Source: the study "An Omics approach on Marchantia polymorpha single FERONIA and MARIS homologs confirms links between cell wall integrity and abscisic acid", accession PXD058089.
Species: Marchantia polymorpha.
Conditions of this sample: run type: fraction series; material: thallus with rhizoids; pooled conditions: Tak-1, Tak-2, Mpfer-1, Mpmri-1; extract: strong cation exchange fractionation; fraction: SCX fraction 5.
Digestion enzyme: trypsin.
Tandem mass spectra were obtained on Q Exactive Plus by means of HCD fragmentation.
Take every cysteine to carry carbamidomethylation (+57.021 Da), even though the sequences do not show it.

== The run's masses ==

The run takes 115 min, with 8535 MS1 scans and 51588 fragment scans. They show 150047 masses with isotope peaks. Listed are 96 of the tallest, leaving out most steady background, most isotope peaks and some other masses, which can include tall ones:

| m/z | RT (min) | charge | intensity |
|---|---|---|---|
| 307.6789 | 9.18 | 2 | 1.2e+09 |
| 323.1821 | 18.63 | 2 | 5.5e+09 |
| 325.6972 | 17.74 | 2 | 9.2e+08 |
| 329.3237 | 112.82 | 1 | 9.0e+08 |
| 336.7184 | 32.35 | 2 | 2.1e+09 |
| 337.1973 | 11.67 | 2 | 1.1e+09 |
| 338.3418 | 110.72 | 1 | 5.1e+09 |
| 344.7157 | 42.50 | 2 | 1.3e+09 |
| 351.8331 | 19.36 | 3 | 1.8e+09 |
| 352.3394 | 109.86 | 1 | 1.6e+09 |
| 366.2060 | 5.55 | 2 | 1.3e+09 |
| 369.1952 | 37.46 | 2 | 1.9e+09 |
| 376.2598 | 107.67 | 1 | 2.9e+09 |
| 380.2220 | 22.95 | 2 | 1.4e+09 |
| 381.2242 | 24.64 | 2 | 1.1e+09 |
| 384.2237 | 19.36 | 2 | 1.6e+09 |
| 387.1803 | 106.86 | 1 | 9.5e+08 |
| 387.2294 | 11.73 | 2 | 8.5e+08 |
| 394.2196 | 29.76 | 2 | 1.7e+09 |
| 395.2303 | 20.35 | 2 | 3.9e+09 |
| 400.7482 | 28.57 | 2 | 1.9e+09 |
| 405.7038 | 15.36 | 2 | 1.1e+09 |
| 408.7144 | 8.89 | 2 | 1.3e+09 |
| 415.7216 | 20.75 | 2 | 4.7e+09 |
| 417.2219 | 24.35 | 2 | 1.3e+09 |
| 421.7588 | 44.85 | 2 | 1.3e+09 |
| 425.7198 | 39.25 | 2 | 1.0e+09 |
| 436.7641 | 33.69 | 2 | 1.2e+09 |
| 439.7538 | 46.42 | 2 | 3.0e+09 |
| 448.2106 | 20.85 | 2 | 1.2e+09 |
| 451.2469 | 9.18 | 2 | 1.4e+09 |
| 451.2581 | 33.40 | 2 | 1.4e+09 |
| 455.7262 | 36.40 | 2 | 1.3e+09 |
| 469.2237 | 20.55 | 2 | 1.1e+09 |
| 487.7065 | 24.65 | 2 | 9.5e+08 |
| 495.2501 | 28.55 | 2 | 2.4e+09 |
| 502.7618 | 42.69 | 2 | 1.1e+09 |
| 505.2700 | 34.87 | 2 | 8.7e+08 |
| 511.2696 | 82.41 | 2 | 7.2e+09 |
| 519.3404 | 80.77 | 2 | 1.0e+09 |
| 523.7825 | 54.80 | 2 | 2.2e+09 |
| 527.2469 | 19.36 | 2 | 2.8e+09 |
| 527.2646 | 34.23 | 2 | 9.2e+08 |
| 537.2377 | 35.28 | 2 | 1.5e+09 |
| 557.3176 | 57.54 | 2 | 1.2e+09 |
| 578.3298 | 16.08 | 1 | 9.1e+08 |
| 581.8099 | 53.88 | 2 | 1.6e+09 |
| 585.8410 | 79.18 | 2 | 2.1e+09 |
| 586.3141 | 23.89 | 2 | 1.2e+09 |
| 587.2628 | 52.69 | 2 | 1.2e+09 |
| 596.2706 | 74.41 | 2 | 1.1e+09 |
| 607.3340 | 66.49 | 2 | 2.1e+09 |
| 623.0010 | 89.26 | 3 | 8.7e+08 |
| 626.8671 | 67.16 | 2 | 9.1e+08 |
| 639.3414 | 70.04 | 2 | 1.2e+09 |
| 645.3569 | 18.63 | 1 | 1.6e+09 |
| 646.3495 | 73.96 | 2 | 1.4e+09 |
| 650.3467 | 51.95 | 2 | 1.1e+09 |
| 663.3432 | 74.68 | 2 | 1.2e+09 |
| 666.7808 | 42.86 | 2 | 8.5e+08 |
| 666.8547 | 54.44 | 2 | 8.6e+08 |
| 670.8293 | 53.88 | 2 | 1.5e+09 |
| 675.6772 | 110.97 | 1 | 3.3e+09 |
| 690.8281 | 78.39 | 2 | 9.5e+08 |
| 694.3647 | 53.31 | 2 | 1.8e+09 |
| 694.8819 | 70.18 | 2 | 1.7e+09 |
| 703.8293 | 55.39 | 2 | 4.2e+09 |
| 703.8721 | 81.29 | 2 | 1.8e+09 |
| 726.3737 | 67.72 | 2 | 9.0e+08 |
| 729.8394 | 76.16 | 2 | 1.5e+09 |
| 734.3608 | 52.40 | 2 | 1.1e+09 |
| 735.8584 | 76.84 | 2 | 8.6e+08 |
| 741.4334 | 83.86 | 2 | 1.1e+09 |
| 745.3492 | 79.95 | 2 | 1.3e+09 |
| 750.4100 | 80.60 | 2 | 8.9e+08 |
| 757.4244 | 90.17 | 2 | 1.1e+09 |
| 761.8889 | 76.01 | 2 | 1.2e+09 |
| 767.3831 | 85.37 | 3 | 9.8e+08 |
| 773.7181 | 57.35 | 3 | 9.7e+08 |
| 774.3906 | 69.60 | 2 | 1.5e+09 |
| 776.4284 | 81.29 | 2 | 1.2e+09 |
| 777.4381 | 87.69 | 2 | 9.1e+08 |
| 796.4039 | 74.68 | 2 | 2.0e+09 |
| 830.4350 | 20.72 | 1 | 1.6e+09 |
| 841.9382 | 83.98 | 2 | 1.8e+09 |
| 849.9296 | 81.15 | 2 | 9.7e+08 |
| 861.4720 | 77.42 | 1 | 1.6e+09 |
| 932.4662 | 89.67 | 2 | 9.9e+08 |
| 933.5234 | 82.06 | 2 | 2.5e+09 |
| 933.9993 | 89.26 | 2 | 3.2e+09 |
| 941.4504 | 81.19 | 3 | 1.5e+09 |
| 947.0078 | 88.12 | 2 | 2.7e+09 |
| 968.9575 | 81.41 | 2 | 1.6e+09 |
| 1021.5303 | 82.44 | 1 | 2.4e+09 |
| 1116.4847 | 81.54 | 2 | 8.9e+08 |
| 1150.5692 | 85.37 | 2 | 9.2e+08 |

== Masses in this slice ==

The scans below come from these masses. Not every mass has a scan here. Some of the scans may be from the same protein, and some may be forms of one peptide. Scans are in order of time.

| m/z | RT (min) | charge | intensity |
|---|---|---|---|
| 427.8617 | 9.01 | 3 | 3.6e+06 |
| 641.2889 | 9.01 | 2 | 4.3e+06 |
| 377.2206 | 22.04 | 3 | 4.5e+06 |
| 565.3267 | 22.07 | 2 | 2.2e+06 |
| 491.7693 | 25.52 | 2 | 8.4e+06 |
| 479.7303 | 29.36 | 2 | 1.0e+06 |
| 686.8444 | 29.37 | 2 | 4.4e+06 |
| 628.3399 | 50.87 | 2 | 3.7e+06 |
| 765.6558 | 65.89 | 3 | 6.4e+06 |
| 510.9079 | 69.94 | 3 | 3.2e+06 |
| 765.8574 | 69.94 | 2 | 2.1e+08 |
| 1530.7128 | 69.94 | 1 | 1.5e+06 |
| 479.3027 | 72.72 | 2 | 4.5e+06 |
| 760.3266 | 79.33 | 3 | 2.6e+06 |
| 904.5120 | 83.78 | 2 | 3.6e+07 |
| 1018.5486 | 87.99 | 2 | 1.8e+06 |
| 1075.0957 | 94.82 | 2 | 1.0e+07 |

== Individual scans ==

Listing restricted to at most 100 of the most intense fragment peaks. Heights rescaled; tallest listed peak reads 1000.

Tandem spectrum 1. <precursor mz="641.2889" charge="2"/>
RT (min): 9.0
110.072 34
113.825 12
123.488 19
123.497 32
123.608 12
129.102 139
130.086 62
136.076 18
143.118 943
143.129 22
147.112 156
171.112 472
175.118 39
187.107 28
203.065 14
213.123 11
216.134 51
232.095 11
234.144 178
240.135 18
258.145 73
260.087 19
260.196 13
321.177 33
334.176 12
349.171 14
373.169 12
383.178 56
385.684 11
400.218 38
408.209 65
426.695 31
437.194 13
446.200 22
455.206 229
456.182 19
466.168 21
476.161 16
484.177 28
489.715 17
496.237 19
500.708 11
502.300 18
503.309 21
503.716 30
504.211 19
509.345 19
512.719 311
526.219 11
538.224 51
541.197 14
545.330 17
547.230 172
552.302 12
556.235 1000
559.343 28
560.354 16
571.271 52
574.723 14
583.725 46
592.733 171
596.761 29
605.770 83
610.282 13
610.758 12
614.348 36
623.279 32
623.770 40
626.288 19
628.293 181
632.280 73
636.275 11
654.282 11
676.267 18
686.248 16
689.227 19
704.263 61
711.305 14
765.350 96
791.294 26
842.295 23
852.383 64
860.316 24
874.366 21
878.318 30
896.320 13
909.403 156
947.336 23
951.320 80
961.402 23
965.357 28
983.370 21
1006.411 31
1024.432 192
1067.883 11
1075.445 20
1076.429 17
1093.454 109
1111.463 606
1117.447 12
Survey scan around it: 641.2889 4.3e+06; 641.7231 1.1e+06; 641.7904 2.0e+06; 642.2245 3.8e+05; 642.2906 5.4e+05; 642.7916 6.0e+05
Best hit: AVSN[Deamidated]GSHGYSSSK (prob. 99%)
Annotation: {"H immonium": 110.072, "y1-H2O": 129.102, "y1-NH3": 130.086, "Y immonium": 136.076, "a2": 143.118, "y1": 147.112, "b2": 171.112, "int VS": 187.107, "int SN[Deamidated]": 203.065, "y2-H2O": 216.134, "y2": 234.144, "b3-H2O": 240.135, "b3": 258.145, "int SN[Deamidated]G": 260.087, "y3": 321.177, "b4": 373.169, "y7^2": 383.178, "y4": 408.209, "y8^2": 426.695, "y9-H2O^2": 446.200, "y9^2": 455.206, "y10-H2O^2": 503.716, "y10-NH3^2": 504.211, "y10^2": 512.719, "y11-H2O^2": 547.230, "y11^2": 556.235, "y5": 571.271, "y12-H2O^2": 596.761, "y12^2": 605.770, "y6-H2O": 610.282, "a7": 626.288, "y6": 628.293, "precursor-H2O^2": 632.280, "b7-H2O": 636.275, "b7": 654.282, "b8": 711.305, "y7": 765.350, "y8": 852.383, "b9": 874.366, "y9": 909.403, "b10": 961.402, "y10": 1024.432, "y11-H2O": 1093.454, "y11": 1111.463, "b12-H2O": 1117.447}

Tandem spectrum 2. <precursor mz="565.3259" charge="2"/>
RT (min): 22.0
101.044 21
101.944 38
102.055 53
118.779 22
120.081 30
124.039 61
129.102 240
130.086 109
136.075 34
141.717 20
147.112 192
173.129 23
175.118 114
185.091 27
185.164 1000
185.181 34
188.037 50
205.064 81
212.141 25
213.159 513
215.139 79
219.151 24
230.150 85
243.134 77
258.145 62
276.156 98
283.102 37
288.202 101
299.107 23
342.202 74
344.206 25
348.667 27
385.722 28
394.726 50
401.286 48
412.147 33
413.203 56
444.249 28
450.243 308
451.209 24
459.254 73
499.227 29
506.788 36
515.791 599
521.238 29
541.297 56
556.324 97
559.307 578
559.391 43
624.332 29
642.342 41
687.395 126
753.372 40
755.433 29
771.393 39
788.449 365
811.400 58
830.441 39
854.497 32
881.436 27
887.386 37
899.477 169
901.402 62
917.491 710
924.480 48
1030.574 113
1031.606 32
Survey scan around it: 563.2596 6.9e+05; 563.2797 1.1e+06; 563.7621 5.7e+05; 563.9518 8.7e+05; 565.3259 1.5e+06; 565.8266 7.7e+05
Best hit: VLETKPSVEK (prob. 99%)
Annotation: {"E immonium": 102.055, "y1-H2O": 129.102, "y1-NH3": 130.086, "y1": 147.112, "int PS": 185.091, "a2": 185.164, "int TK-H2O": 212.141, "b2": 213.159, "int LE-CO": 215.139, "int TK": 230.150, "int LE": 243.134, "y2-H2O": 258.145, "y2": 276.156, "b3": 342.202, "y6^2": 344.206, "y7-H2O^2": 385.722, "y7^2": 394.726, "int PSVE": 413.203, "y4-H2O": 444.249, "y8-H2O^2": 450.243, "y8^2": 459.254, "y9-H2O^2": 506.788, "y9^2": 515.791, "y5-H2O": 541.297, "precursor-H2O^2": 556.324, "y5": 559.307, "y6": 687.395, "b7": 755.433, "y7": 788.449, "b8": 854.497, "y8-H2O": 899.477, "y8": 917.491, "y9": 1030.574}

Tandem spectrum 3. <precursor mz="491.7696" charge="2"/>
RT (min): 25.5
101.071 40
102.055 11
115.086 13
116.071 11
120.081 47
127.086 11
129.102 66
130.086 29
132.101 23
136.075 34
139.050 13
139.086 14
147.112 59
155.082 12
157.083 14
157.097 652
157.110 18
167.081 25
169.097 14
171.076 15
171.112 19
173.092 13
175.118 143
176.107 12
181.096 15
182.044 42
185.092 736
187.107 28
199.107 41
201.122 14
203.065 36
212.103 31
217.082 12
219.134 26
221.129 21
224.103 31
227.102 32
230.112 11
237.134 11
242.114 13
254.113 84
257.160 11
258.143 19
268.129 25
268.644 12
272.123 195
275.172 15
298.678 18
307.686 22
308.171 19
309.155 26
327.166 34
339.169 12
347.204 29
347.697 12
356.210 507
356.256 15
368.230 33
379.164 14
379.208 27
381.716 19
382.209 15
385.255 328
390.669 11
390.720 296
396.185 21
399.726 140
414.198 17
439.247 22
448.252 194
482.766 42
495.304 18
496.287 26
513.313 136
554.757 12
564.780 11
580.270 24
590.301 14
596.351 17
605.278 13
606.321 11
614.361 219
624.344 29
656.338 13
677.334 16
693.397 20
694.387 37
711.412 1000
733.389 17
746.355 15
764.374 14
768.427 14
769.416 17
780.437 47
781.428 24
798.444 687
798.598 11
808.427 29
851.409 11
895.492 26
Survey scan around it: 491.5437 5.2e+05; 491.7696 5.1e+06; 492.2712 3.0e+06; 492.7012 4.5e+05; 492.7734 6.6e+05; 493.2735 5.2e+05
Best hit: SPSPTQPIR (prob. 99%)
Annotation: {"Q immonium": 101.071, "a2": 157.097, "b2-H2O": 167.081, "int PT-CO": 171.112, "y1": 175.118, "int PT-H2O": 181.096, "b2": 185.092, "int PT": 199.107, "int TQ-H2O": 212.103, "int TQ": 230.112, "b3-H2O": 254.113, "y4^2": 257.160, "b3": 272.123, "y5-H2O^2": 298.678, "y5^2": 307.686, "int PTQ-H2O": 309.155, "int PTQ": 327.166, "y6-H2O^2": 347.204, "y6-NH3^2": 347.697, "y6^2": 356.210, "y3-NH3": 368.230, "y3": 385.255, "y7-H2O^2": 390.720, "y7^2": 399.726, "int SPTQ": 414.198, "y8-H2O^2": 439.247, "y8^2": 448.252, "precursor-H2O^2": 482.766, "y4-H2O": 495.304, "y4-NH3": 496.287, "y4": 513.313, "b6-H2O": 580.270, "y5-H2O": 596.351, "y5": 614.361, "y6-H2O": 693.397, "y6-NH3": 694.387, "y6": 711.412, "y7-H2O": 780.437, "y7": 798.444, "y8": 895.492}

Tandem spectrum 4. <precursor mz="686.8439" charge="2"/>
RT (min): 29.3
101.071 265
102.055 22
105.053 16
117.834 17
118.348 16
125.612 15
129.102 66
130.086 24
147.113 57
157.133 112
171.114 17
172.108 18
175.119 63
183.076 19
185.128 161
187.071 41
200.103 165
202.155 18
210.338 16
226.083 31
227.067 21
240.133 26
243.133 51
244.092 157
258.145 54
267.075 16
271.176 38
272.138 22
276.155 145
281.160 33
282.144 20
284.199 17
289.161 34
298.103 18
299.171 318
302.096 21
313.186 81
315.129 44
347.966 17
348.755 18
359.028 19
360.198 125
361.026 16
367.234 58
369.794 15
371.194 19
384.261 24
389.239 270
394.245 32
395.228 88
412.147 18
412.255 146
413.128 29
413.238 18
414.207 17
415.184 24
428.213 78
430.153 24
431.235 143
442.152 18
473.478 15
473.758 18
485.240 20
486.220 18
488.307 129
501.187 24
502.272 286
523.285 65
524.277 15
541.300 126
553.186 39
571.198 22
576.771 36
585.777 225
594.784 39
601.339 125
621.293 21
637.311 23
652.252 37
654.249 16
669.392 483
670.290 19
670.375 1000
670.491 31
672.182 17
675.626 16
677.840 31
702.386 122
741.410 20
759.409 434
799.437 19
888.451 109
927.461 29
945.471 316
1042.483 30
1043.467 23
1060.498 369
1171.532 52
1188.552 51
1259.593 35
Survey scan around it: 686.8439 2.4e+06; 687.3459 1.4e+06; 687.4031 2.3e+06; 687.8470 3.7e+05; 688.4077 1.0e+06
Best hit: LAQDGEGTVAAANR (prob. 99%)
Annotation: {"Q immonium": 101.071, "E immonium": 102.055, "a2": 157.133, "y1": 175.119, "b2": 185.128, "int GEG-H2O": 226.083, "int GTV-H2O": 240.133, "int GEG": 244.092, "int GTV": 258.145, "y2-NH3": 272.138, "y2": 289.161, "int DGE": 302.096, "b3": 313.186, "int AQD": 315.129, "y3": 360.198, "y4-NH3": 414.207, "b4": 428.213, "int QDGE": 430.153, "y4": 431.235, "y5": 502.272, "y12-H2O^2": 585.777, "y12^2": 594.784, "y6": 601.339, "y13-H2O^2": 621.293, "precursor-H2O^2": 677.840, "y7": 702.386, "y8": 759.409, "y9": 888.451, "y10-H2O": 927.461, "y10": 945.471, "y11-H2O": 1042.483, "y11-NH3": 1043.467, "y11": 1060.498, "y12-NH3": 1171.532, "y12": 1188.552, "y13": 1259.593}

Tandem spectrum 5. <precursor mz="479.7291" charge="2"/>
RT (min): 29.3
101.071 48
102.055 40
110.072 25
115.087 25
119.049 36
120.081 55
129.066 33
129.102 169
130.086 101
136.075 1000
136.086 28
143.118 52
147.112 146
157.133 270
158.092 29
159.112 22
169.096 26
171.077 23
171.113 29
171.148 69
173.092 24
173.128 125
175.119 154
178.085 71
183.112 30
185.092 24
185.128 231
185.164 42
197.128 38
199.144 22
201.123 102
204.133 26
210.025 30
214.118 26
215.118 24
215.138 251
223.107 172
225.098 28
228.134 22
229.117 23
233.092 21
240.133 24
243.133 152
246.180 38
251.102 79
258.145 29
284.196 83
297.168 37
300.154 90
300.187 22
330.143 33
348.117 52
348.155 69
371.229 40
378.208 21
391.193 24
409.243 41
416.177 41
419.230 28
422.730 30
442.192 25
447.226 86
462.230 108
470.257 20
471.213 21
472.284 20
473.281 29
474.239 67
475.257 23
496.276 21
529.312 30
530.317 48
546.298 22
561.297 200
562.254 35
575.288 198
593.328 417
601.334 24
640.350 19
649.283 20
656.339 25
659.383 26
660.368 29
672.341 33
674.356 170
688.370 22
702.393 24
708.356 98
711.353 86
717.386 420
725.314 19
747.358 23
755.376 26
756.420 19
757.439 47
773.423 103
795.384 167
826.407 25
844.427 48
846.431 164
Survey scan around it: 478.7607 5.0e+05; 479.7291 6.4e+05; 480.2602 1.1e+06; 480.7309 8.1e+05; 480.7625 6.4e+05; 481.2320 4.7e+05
Best hit: YSDPSYVK (prob. 99%)
Annotation: {"y1-H2O": 129.102, "y1-NH3": 130.086, "Y immonium": 136.075, "y1": 147.112, "a2": 223.107, "b2-H2O": 233.092, "y2": 246.180, "b2": 251.102, "y5^2": 297.168, "int PSY-H2O": 330.143, "b3-H2O": 348.117, "int PSY": 348.155, "y3": 409.243, "int PSYV": 447.226, "precursor-NH3^2": 471.213, "y4": 496.276, "y5": 593.328, "y6": 708.356, "y7": 795.384}
Likely co-fragmented peptide: IEGVVASER (2+), giving y1 175.119, b2 243.133, b3 300.154, y3 391.193, y4 462.230, y5 561.297, y6 660.368, y7 717.386, y8 846.431

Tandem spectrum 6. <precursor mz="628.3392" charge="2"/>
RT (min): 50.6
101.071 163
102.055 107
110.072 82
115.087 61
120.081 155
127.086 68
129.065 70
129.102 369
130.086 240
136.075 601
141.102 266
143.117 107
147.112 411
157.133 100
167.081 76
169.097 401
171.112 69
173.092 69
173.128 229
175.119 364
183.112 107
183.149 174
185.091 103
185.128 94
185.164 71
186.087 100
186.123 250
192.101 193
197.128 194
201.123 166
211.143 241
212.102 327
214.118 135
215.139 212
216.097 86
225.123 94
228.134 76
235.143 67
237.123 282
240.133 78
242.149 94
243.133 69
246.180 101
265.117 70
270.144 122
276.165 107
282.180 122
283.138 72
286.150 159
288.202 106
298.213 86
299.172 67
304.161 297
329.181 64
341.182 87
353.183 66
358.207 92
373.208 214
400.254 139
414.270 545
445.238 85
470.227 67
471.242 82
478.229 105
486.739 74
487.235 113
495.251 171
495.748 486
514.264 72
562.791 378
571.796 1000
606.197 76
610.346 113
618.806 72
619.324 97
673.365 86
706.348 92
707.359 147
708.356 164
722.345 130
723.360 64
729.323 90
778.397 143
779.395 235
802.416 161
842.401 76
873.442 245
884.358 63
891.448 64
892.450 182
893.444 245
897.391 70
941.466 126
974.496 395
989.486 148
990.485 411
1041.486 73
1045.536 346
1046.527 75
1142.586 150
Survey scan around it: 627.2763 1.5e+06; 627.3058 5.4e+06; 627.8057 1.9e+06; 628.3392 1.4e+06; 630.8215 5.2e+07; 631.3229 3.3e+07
Best hit: IPATAECVPAVK (prob. 99%)
Annotation: {"E immonium": 102.055, "y1-H2O": 129.102, "y1-NH3": 130.086, "y1": 147.112, "a2": 183.149, "b2": 211.143, "y2": 246.180, "int PAT": 270.144, "b3": 282.180, "int PATA": 341.182, "y4": 414.270, "int PATAE": 470.227, "y10-H2O^2": 514.264, "y11-H2O^2": 562.791, "y11^2": 571.796, "y6": 673.365, "y7": 802.416, "b8": 842.401, "y8": 873.442, "y9": 974.496, "y10": 1045.536, "y11": 1142.586}

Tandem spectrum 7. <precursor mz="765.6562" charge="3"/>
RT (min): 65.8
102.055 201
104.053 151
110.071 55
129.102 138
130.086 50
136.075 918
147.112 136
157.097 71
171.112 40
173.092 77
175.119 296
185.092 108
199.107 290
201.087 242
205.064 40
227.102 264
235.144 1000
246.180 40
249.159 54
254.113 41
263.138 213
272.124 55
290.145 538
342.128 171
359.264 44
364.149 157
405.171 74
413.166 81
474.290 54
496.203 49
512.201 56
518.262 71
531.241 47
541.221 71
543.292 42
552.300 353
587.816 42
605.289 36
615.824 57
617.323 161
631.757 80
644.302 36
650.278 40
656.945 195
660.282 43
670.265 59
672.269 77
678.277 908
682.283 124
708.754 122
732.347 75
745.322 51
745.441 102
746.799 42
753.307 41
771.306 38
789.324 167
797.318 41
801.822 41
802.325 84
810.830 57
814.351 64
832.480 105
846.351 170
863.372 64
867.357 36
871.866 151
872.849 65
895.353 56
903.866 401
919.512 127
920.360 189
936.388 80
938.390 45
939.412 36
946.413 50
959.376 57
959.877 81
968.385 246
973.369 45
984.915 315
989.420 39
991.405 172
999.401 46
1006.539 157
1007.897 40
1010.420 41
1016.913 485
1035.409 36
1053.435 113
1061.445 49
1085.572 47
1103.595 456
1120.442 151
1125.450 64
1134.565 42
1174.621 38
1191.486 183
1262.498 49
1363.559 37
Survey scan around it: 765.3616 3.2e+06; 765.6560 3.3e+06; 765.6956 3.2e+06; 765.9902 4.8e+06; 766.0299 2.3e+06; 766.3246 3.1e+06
Best hit: YVPEDAQETHDMM[Oxidation]DVLDDR (prob. 50%) or YVPEDAQETHDM[Oxidation]MDVLDDR (prob. 45%)
Annotation (best match): {"E immonium": 102.055, "M immonium": 104.053, "H immonium": 110.071, "Y immonium": 136.075, "y1": 175.119, "int PE-CO": 199.107, "int PE": 227.102, "a2": 235.144, "b2": 263.138, "y2": 290.145, "int PED": 342.128, "y3": 405.171, "int PEDA": 413.166, "int PEDAQ": 541.221, "y5": 617.323, "y10^2": 631.757, "int PEDAQE": 670.265, "y17^3": 678.277, "y11^2": 682.283, "y6": 732.347, "y12^2": 746.799, "y13-H2O^2": 801.822, "y13-NH3^2": 802.325, "y13^2": 810.830, "y14-CH4SO^2": 814.351, "y14^2": 846.351, "y15-CH4SO^2": 871.866, "y15-NH3^2": 895.353, "y15^2": 903.866, "y16-CH4SO^2": 936.388, "y16-H2O^2": 959.376, "y16-NH3^2": 959.877, "y16^2": 968.385, "y17-CH4SO^2": 984.915, "y17-H2O^2": 1007.897, "y8": 1010.420, "y17^2": 1016.913, "y9": 1125.450, "y10": 1262.498, "y11": 1363.559}
Likely co-fragmented peptide: KESADEEMAEAPSSSGTIDLVK (3+), giving y1 147.112, y2 246.180, y3 359.264, y4 474.290, b5 531.241, b6 660.282, y7 745.441, b7 789.324, y8 832.480, y9 919.512, b8 920.360, b9 991.405, y10 1006.539, y11 1103.595, b10 1120.442, y12 1174.621, b11 1191.486

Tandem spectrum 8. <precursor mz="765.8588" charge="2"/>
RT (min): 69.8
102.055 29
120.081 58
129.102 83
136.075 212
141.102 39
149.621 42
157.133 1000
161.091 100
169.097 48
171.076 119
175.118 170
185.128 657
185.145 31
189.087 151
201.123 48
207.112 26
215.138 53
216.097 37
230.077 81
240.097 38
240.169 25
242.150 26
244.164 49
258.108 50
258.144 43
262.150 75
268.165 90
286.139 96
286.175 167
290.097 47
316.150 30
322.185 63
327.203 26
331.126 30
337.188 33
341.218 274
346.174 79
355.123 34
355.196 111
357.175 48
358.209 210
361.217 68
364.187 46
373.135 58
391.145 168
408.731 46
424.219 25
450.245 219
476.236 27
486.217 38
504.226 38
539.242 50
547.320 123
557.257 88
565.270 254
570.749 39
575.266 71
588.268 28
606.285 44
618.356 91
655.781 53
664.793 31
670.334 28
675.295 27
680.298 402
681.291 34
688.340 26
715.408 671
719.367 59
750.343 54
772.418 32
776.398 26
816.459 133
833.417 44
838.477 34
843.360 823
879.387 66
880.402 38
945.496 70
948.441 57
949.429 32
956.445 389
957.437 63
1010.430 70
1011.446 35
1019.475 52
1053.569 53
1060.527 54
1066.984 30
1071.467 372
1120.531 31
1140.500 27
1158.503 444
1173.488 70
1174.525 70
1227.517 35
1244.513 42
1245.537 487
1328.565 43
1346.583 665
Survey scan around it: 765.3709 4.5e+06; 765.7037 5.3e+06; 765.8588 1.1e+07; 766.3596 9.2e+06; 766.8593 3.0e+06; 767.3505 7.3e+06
Best hit: AITSSDLYDDQFR (prob. 99%)
Annotation: {"F immonium": 120.081, "Y immonium": 136.075, "a2": 157.133, "int TS-CO": 161.091, "int TS-H2O": 171.076, "y1": 175.118, "b2": 185.128, "int TS": 189.087, "int IT": 215.138, "b3-H2O": 268.165, "b3": 286.175, "int SSD": 290.097, "int SDL": 316.150, "y2": 322.185, "b4-H2O": 355.196, "int TSSD": 391.145, "y3": 450.245, "b6-H2O": 557.257, "y4": 565.270, "y9-H2O^2": 570.749, "b6": 575.266, "y11-H2O^2": 664.793, "b7-H2O": 670.334, "y5": 680.298, "y6": 843.360, "y7": 956.445, "y8": 1071.467, "y9-H2O": 1140.500, "y9": 1158.503, "y10-H2O": 1227.517, "y10": 1245.537, "y11-H2O": 1328.565, "y11": 1346.583}

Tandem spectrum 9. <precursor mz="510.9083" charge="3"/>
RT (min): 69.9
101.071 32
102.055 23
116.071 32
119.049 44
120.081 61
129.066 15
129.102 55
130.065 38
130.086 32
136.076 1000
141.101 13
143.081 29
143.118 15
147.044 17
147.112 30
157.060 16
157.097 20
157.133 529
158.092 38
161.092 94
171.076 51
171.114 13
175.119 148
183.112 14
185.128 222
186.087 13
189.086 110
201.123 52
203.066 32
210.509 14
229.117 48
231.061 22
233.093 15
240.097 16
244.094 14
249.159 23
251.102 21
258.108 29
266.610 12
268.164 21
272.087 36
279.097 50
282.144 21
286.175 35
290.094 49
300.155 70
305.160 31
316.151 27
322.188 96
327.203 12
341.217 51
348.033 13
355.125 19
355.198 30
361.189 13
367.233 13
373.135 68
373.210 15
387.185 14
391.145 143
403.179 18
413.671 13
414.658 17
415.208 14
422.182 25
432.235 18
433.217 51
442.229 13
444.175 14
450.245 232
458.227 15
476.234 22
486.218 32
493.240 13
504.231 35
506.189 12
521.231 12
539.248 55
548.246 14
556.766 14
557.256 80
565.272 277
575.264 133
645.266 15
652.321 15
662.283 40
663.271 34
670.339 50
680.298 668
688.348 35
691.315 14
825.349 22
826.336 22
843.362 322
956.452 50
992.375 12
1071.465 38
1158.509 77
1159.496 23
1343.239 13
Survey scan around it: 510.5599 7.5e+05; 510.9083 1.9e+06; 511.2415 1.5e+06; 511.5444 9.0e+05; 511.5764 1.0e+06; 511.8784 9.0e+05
The same neutral mass as scan 8, in a different charge state and at about the same time. The peaks in common include scan 8's y2, y3, y4, y5, y6, y7, y8 and y9.
Best hit: AITSSDLYDDQFR (prob. 99%)
Annotation: {"Q immonium": 101.071, "F immonium": 120.081, "Y immonium": 136.076, "a2": 157.133, "y1-NH3": 158.092, "int TS-CO": 161.092, "int TS-H2O": 171.076, "y1": 175.119, "b2": 185.128, "int TS": 189.086, "int DL-CO": 201.123, "int SD": 203.066, "int DL": 229.117, "int DD": 231.061, "int DQ": 244.094, "int YD-CO": 251.102, "b3-H2O": 268.164, "int YD": 279.097, "b3": 286.175, "y2-NH3": 305.160, "int SDL": 316.151, "y2": 322.188, "b4-H2O": 355.198, "b4": 373.210, "int TSSD": 391.145, "int SSDL": 403.179, "y6-NH3^2": 413.671, "y6^2": 422.182, "y3-H2O": 432.235, "y3-NH3": 433.217, "b5-H2O": 442.229, "y3": 450.245, "int DDQF": 506.189, "y4-NH3": 548.246, "b6-H2O": 557.256, "y4": 565.272, "b6": 575.264, "y5-H2O": 662.283, "y5-NH3": 663.271, "b7-H2O": 670.339, "y5": 680.298, "b7": 688.348, "y6-H2O": 825.349, "y6-NH3": 826.336, "y6": 843.362, "y7": 956.452, "y8": 1071.465, "y9": 1158.509}

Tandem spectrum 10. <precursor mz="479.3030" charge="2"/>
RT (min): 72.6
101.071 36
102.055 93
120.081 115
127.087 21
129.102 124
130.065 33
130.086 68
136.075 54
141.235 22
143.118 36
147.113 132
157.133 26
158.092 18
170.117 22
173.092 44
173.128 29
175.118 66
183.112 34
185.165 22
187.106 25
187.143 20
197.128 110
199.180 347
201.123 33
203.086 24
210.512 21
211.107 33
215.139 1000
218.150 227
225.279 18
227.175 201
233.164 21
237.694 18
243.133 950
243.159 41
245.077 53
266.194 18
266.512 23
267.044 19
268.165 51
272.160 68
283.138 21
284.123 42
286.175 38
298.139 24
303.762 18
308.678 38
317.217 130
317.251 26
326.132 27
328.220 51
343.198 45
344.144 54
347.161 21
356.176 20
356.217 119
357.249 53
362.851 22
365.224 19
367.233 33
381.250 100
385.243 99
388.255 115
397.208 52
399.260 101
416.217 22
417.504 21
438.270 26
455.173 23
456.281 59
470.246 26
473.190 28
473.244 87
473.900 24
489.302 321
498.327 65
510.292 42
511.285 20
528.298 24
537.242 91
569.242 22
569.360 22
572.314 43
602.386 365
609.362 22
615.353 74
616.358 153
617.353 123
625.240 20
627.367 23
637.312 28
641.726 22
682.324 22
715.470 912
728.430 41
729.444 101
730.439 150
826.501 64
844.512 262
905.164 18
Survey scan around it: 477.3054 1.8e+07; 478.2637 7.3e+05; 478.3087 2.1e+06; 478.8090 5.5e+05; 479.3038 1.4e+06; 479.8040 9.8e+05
Best hit: LELLTAVAK (prob. 99%)
Annotation: {"E immonium": 102.055, "y1-H2O": 129.102, "y1-NH3": 130.086, "y1": 147.113, "int TA": 173.092, "int LL-CO": 199.180, "y2-NH3": 201.123, "a2": 215.139, "y2": 218.150, "int LL": 227.175, "b2": 243.133, "int LTA-H2O": 268.165, "int TAV": 272.160, "int LTA": 286.175, "y3": 317.217, "a3": 328.220, "int TAVA": 343.198, "b3": 356.217, "int LTAV": 385.243, "y4": 388.255, "int LLTA": 399.260, "y5": 489.302, "y6": 602.386, "y7": 715.470, "y8-H2O": 826.501, "y8": 844.512}

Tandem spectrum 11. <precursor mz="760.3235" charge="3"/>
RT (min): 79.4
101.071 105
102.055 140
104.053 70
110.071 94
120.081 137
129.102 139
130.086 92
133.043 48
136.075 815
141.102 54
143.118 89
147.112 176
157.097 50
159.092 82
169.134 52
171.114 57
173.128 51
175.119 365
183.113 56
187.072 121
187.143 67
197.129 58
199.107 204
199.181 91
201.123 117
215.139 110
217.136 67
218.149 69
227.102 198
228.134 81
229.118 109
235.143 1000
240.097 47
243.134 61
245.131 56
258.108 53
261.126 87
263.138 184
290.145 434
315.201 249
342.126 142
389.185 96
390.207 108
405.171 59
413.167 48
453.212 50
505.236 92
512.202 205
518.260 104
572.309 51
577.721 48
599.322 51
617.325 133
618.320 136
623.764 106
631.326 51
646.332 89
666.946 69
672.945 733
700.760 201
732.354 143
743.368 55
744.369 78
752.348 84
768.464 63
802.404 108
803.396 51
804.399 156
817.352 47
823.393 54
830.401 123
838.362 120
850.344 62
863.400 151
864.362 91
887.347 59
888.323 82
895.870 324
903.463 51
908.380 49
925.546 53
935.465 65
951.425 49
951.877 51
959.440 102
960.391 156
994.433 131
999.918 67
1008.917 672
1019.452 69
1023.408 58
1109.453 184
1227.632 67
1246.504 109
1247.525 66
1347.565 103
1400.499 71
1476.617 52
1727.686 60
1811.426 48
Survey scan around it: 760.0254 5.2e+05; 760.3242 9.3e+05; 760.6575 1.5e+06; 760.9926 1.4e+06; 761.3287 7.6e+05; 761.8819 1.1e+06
Best hit: YVPEDAQETHDMMDVLDDR (prob. 99%)
Annotation: {"Q immonium": 101.071, "E immonium": 102.055, "M immonium": 104.053, "H immonium": 110.071, "Y immonium": 136.075, "int VP-CO": 169.134, "y1": 175.119, "int DA": 187.072, "int VP": 197.129, "int PE-CO": 199.107, "int LD-CO": 201.123, "int PE": 227.102, "int LD": 229.118, "a2": 235.143, "int QE-H2O": 240.097, "b2-H2O": 245.131, "int QE": 258.108, "b2": 263.138, "y2": 290.145, "y3": 405.171, "int PEDA": 413.167, "y4": 518.260, "y5-H2O": 599.322, "y5": 617.325, "y10^2": 623.764, "y17^3": 672.945, "y6": 732.354, "y14^2": 838.362, "y7": 863.400, "y15-NH3^2": 887.347, "y15^2": 895.870, "y16-NH3^2": 951.877, "y16^2": 960.391, "y8": 994.433, "y17-H2O^2": 999.918, "y17^2": 1008.917, "y9": 1109.453, "y10": 1246.504, "y11": 1347.565, "y12": 1476.617}

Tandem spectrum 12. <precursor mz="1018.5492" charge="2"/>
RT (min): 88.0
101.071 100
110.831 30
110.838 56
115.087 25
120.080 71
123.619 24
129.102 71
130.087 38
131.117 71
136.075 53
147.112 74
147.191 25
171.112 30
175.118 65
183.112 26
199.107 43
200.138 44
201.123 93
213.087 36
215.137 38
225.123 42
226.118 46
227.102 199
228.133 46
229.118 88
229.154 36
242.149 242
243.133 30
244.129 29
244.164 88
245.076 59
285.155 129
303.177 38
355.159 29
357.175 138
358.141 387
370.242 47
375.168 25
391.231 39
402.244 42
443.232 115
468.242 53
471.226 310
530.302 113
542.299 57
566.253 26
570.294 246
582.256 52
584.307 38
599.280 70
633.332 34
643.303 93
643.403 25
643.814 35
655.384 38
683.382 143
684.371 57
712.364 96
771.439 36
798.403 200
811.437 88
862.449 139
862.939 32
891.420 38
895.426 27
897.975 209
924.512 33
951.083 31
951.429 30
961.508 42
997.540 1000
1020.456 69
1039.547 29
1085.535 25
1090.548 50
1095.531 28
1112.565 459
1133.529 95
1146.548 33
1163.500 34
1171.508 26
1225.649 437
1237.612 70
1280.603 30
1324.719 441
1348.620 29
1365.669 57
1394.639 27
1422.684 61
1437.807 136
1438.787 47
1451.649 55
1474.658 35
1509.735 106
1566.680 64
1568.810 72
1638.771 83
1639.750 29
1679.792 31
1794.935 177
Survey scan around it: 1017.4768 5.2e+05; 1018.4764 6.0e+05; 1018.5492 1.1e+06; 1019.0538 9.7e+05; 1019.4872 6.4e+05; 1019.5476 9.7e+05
Best hit: LQPEMIVLDPEQIGAVQR (prob. 99%)
Annotation: {"Q immonium": 101.071, "y1": 175.118, "int PE-CO": 199.107, "int VQ-CO": 200.138, "int LD-CO": 201.123, "int DP": 213.087, "b2-NH3": 225.123, "int QP": 226.118, "int PE": 227.102, "int VQ": 228.133, "int LD": 229.118, "b2": 242.149, "y2": 303.177, "int QPE": 355.159, "int PEM": 358.141, "y3": 402.244, "b4": 468.242, "int PEMI": 471.226, "y5": 530.302, "int PEMIV": 570.294, "b5-NH3": 582.256, "b5": 599.280, "int PEMIVL": 683.382, "a6": 684.371, "b6": 712.364, "y7": 771.439, "b7": 811.437, "y16^2": 897.975, "b8": 924.512, "y9": 997.540, "b9": 1039.547, "y10-NH3": 1095.531, "y10": 1112.565, "y11": 1225.649, "y12": 1324.719, "y13": 1437.807, "y16": 1794.935}
Likely co-fragmented peptide: VANIESGGAFEVSSAEDILK (2+), giving y1 147.112, b2 171.112, b3 285.155, y8 862.449, y15 1509.735, y16 1638.771

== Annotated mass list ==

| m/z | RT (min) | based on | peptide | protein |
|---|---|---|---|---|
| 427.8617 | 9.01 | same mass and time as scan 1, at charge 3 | AVSN[Deamidated]GSHGYSSSK | Beta-adaptin-like protein (A0A176WAC2) |
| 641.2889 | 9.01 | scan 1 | AVSN[Deamidated]GSHGYSSSK | Beta-adaptin-like protein (A0A176WAC2) |
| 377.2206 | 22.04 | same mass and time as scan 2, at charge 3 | VLETKPSVEK | Transaldolase (A0A176WR13) |
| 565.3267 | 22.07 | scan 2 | VLETKPSVEK | Transaldolase (A0A176WR13) |
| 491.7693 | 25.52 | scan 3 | SPSPTQPIR | Beta-adaptin-like protein (A0A176WAC2) |
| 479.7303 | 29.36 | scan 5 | YSDPSYVK | Beta-adaptin-like protein (A0A176WAC2) |
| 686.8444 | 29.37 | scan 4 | LAQDGEGTVAAANR | Transaldolase (A0A176WR13) |
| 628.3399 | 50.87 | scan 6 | IPATAECVPAVK | Transaldolase (A0A176WR13) |
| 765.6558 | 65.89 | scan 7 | YVPEDAQETHDMM[Oxidation]DVLDDR (site uncertain) | Beta-adaptin-like protein (A0A176WAC2) |
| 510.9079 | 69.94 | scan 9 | AITSSDLYDDQFR | Transaldolase (A0A176WR13) |
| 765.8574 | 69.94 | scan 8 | AITSSDLYDDQFR | Transaldolase (A0A176WR13) |
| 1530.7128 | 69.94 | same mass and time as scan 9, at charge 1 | AITSSDLYDDQFR | Transaldolase (A0A176WR13) |
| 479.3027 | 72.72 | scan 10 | LELLTAVAK | Beta-adaptin-like protein (A0A176WAC2) |
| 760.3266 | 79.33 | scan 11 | YVPEDAQETHDMMDVLDDR | Beta-adaptin-like protein (A0A176WAC2) |
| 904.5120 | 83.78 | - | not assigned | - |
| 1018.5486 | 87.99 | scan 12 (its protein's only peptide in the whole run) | LQPEMIVLDPEQIGAVQR | BING4 C-terminal domain-containing protein (A0A176WDN7) (rests on one peptide) |
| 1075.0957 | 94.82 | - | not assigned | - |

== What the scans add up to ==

- Scans 1, 3, 5, 7, 10 and 11: 5 peptides of Beta-adaptin-like protein (AXG93_669s1180, A0A176WAC2). These scans cover residues 239-257, 336-343, 533-541, 684-696 and 712-720 of its 884 residues.
- Scans 2, 4, 6, 8 and 9: 4 peptides of Transaldolase (AXG93_593s1220, A0A176WR13). These scans cover residues 223-232, 280-292, 342-355 and 369-380 of its 592 residues.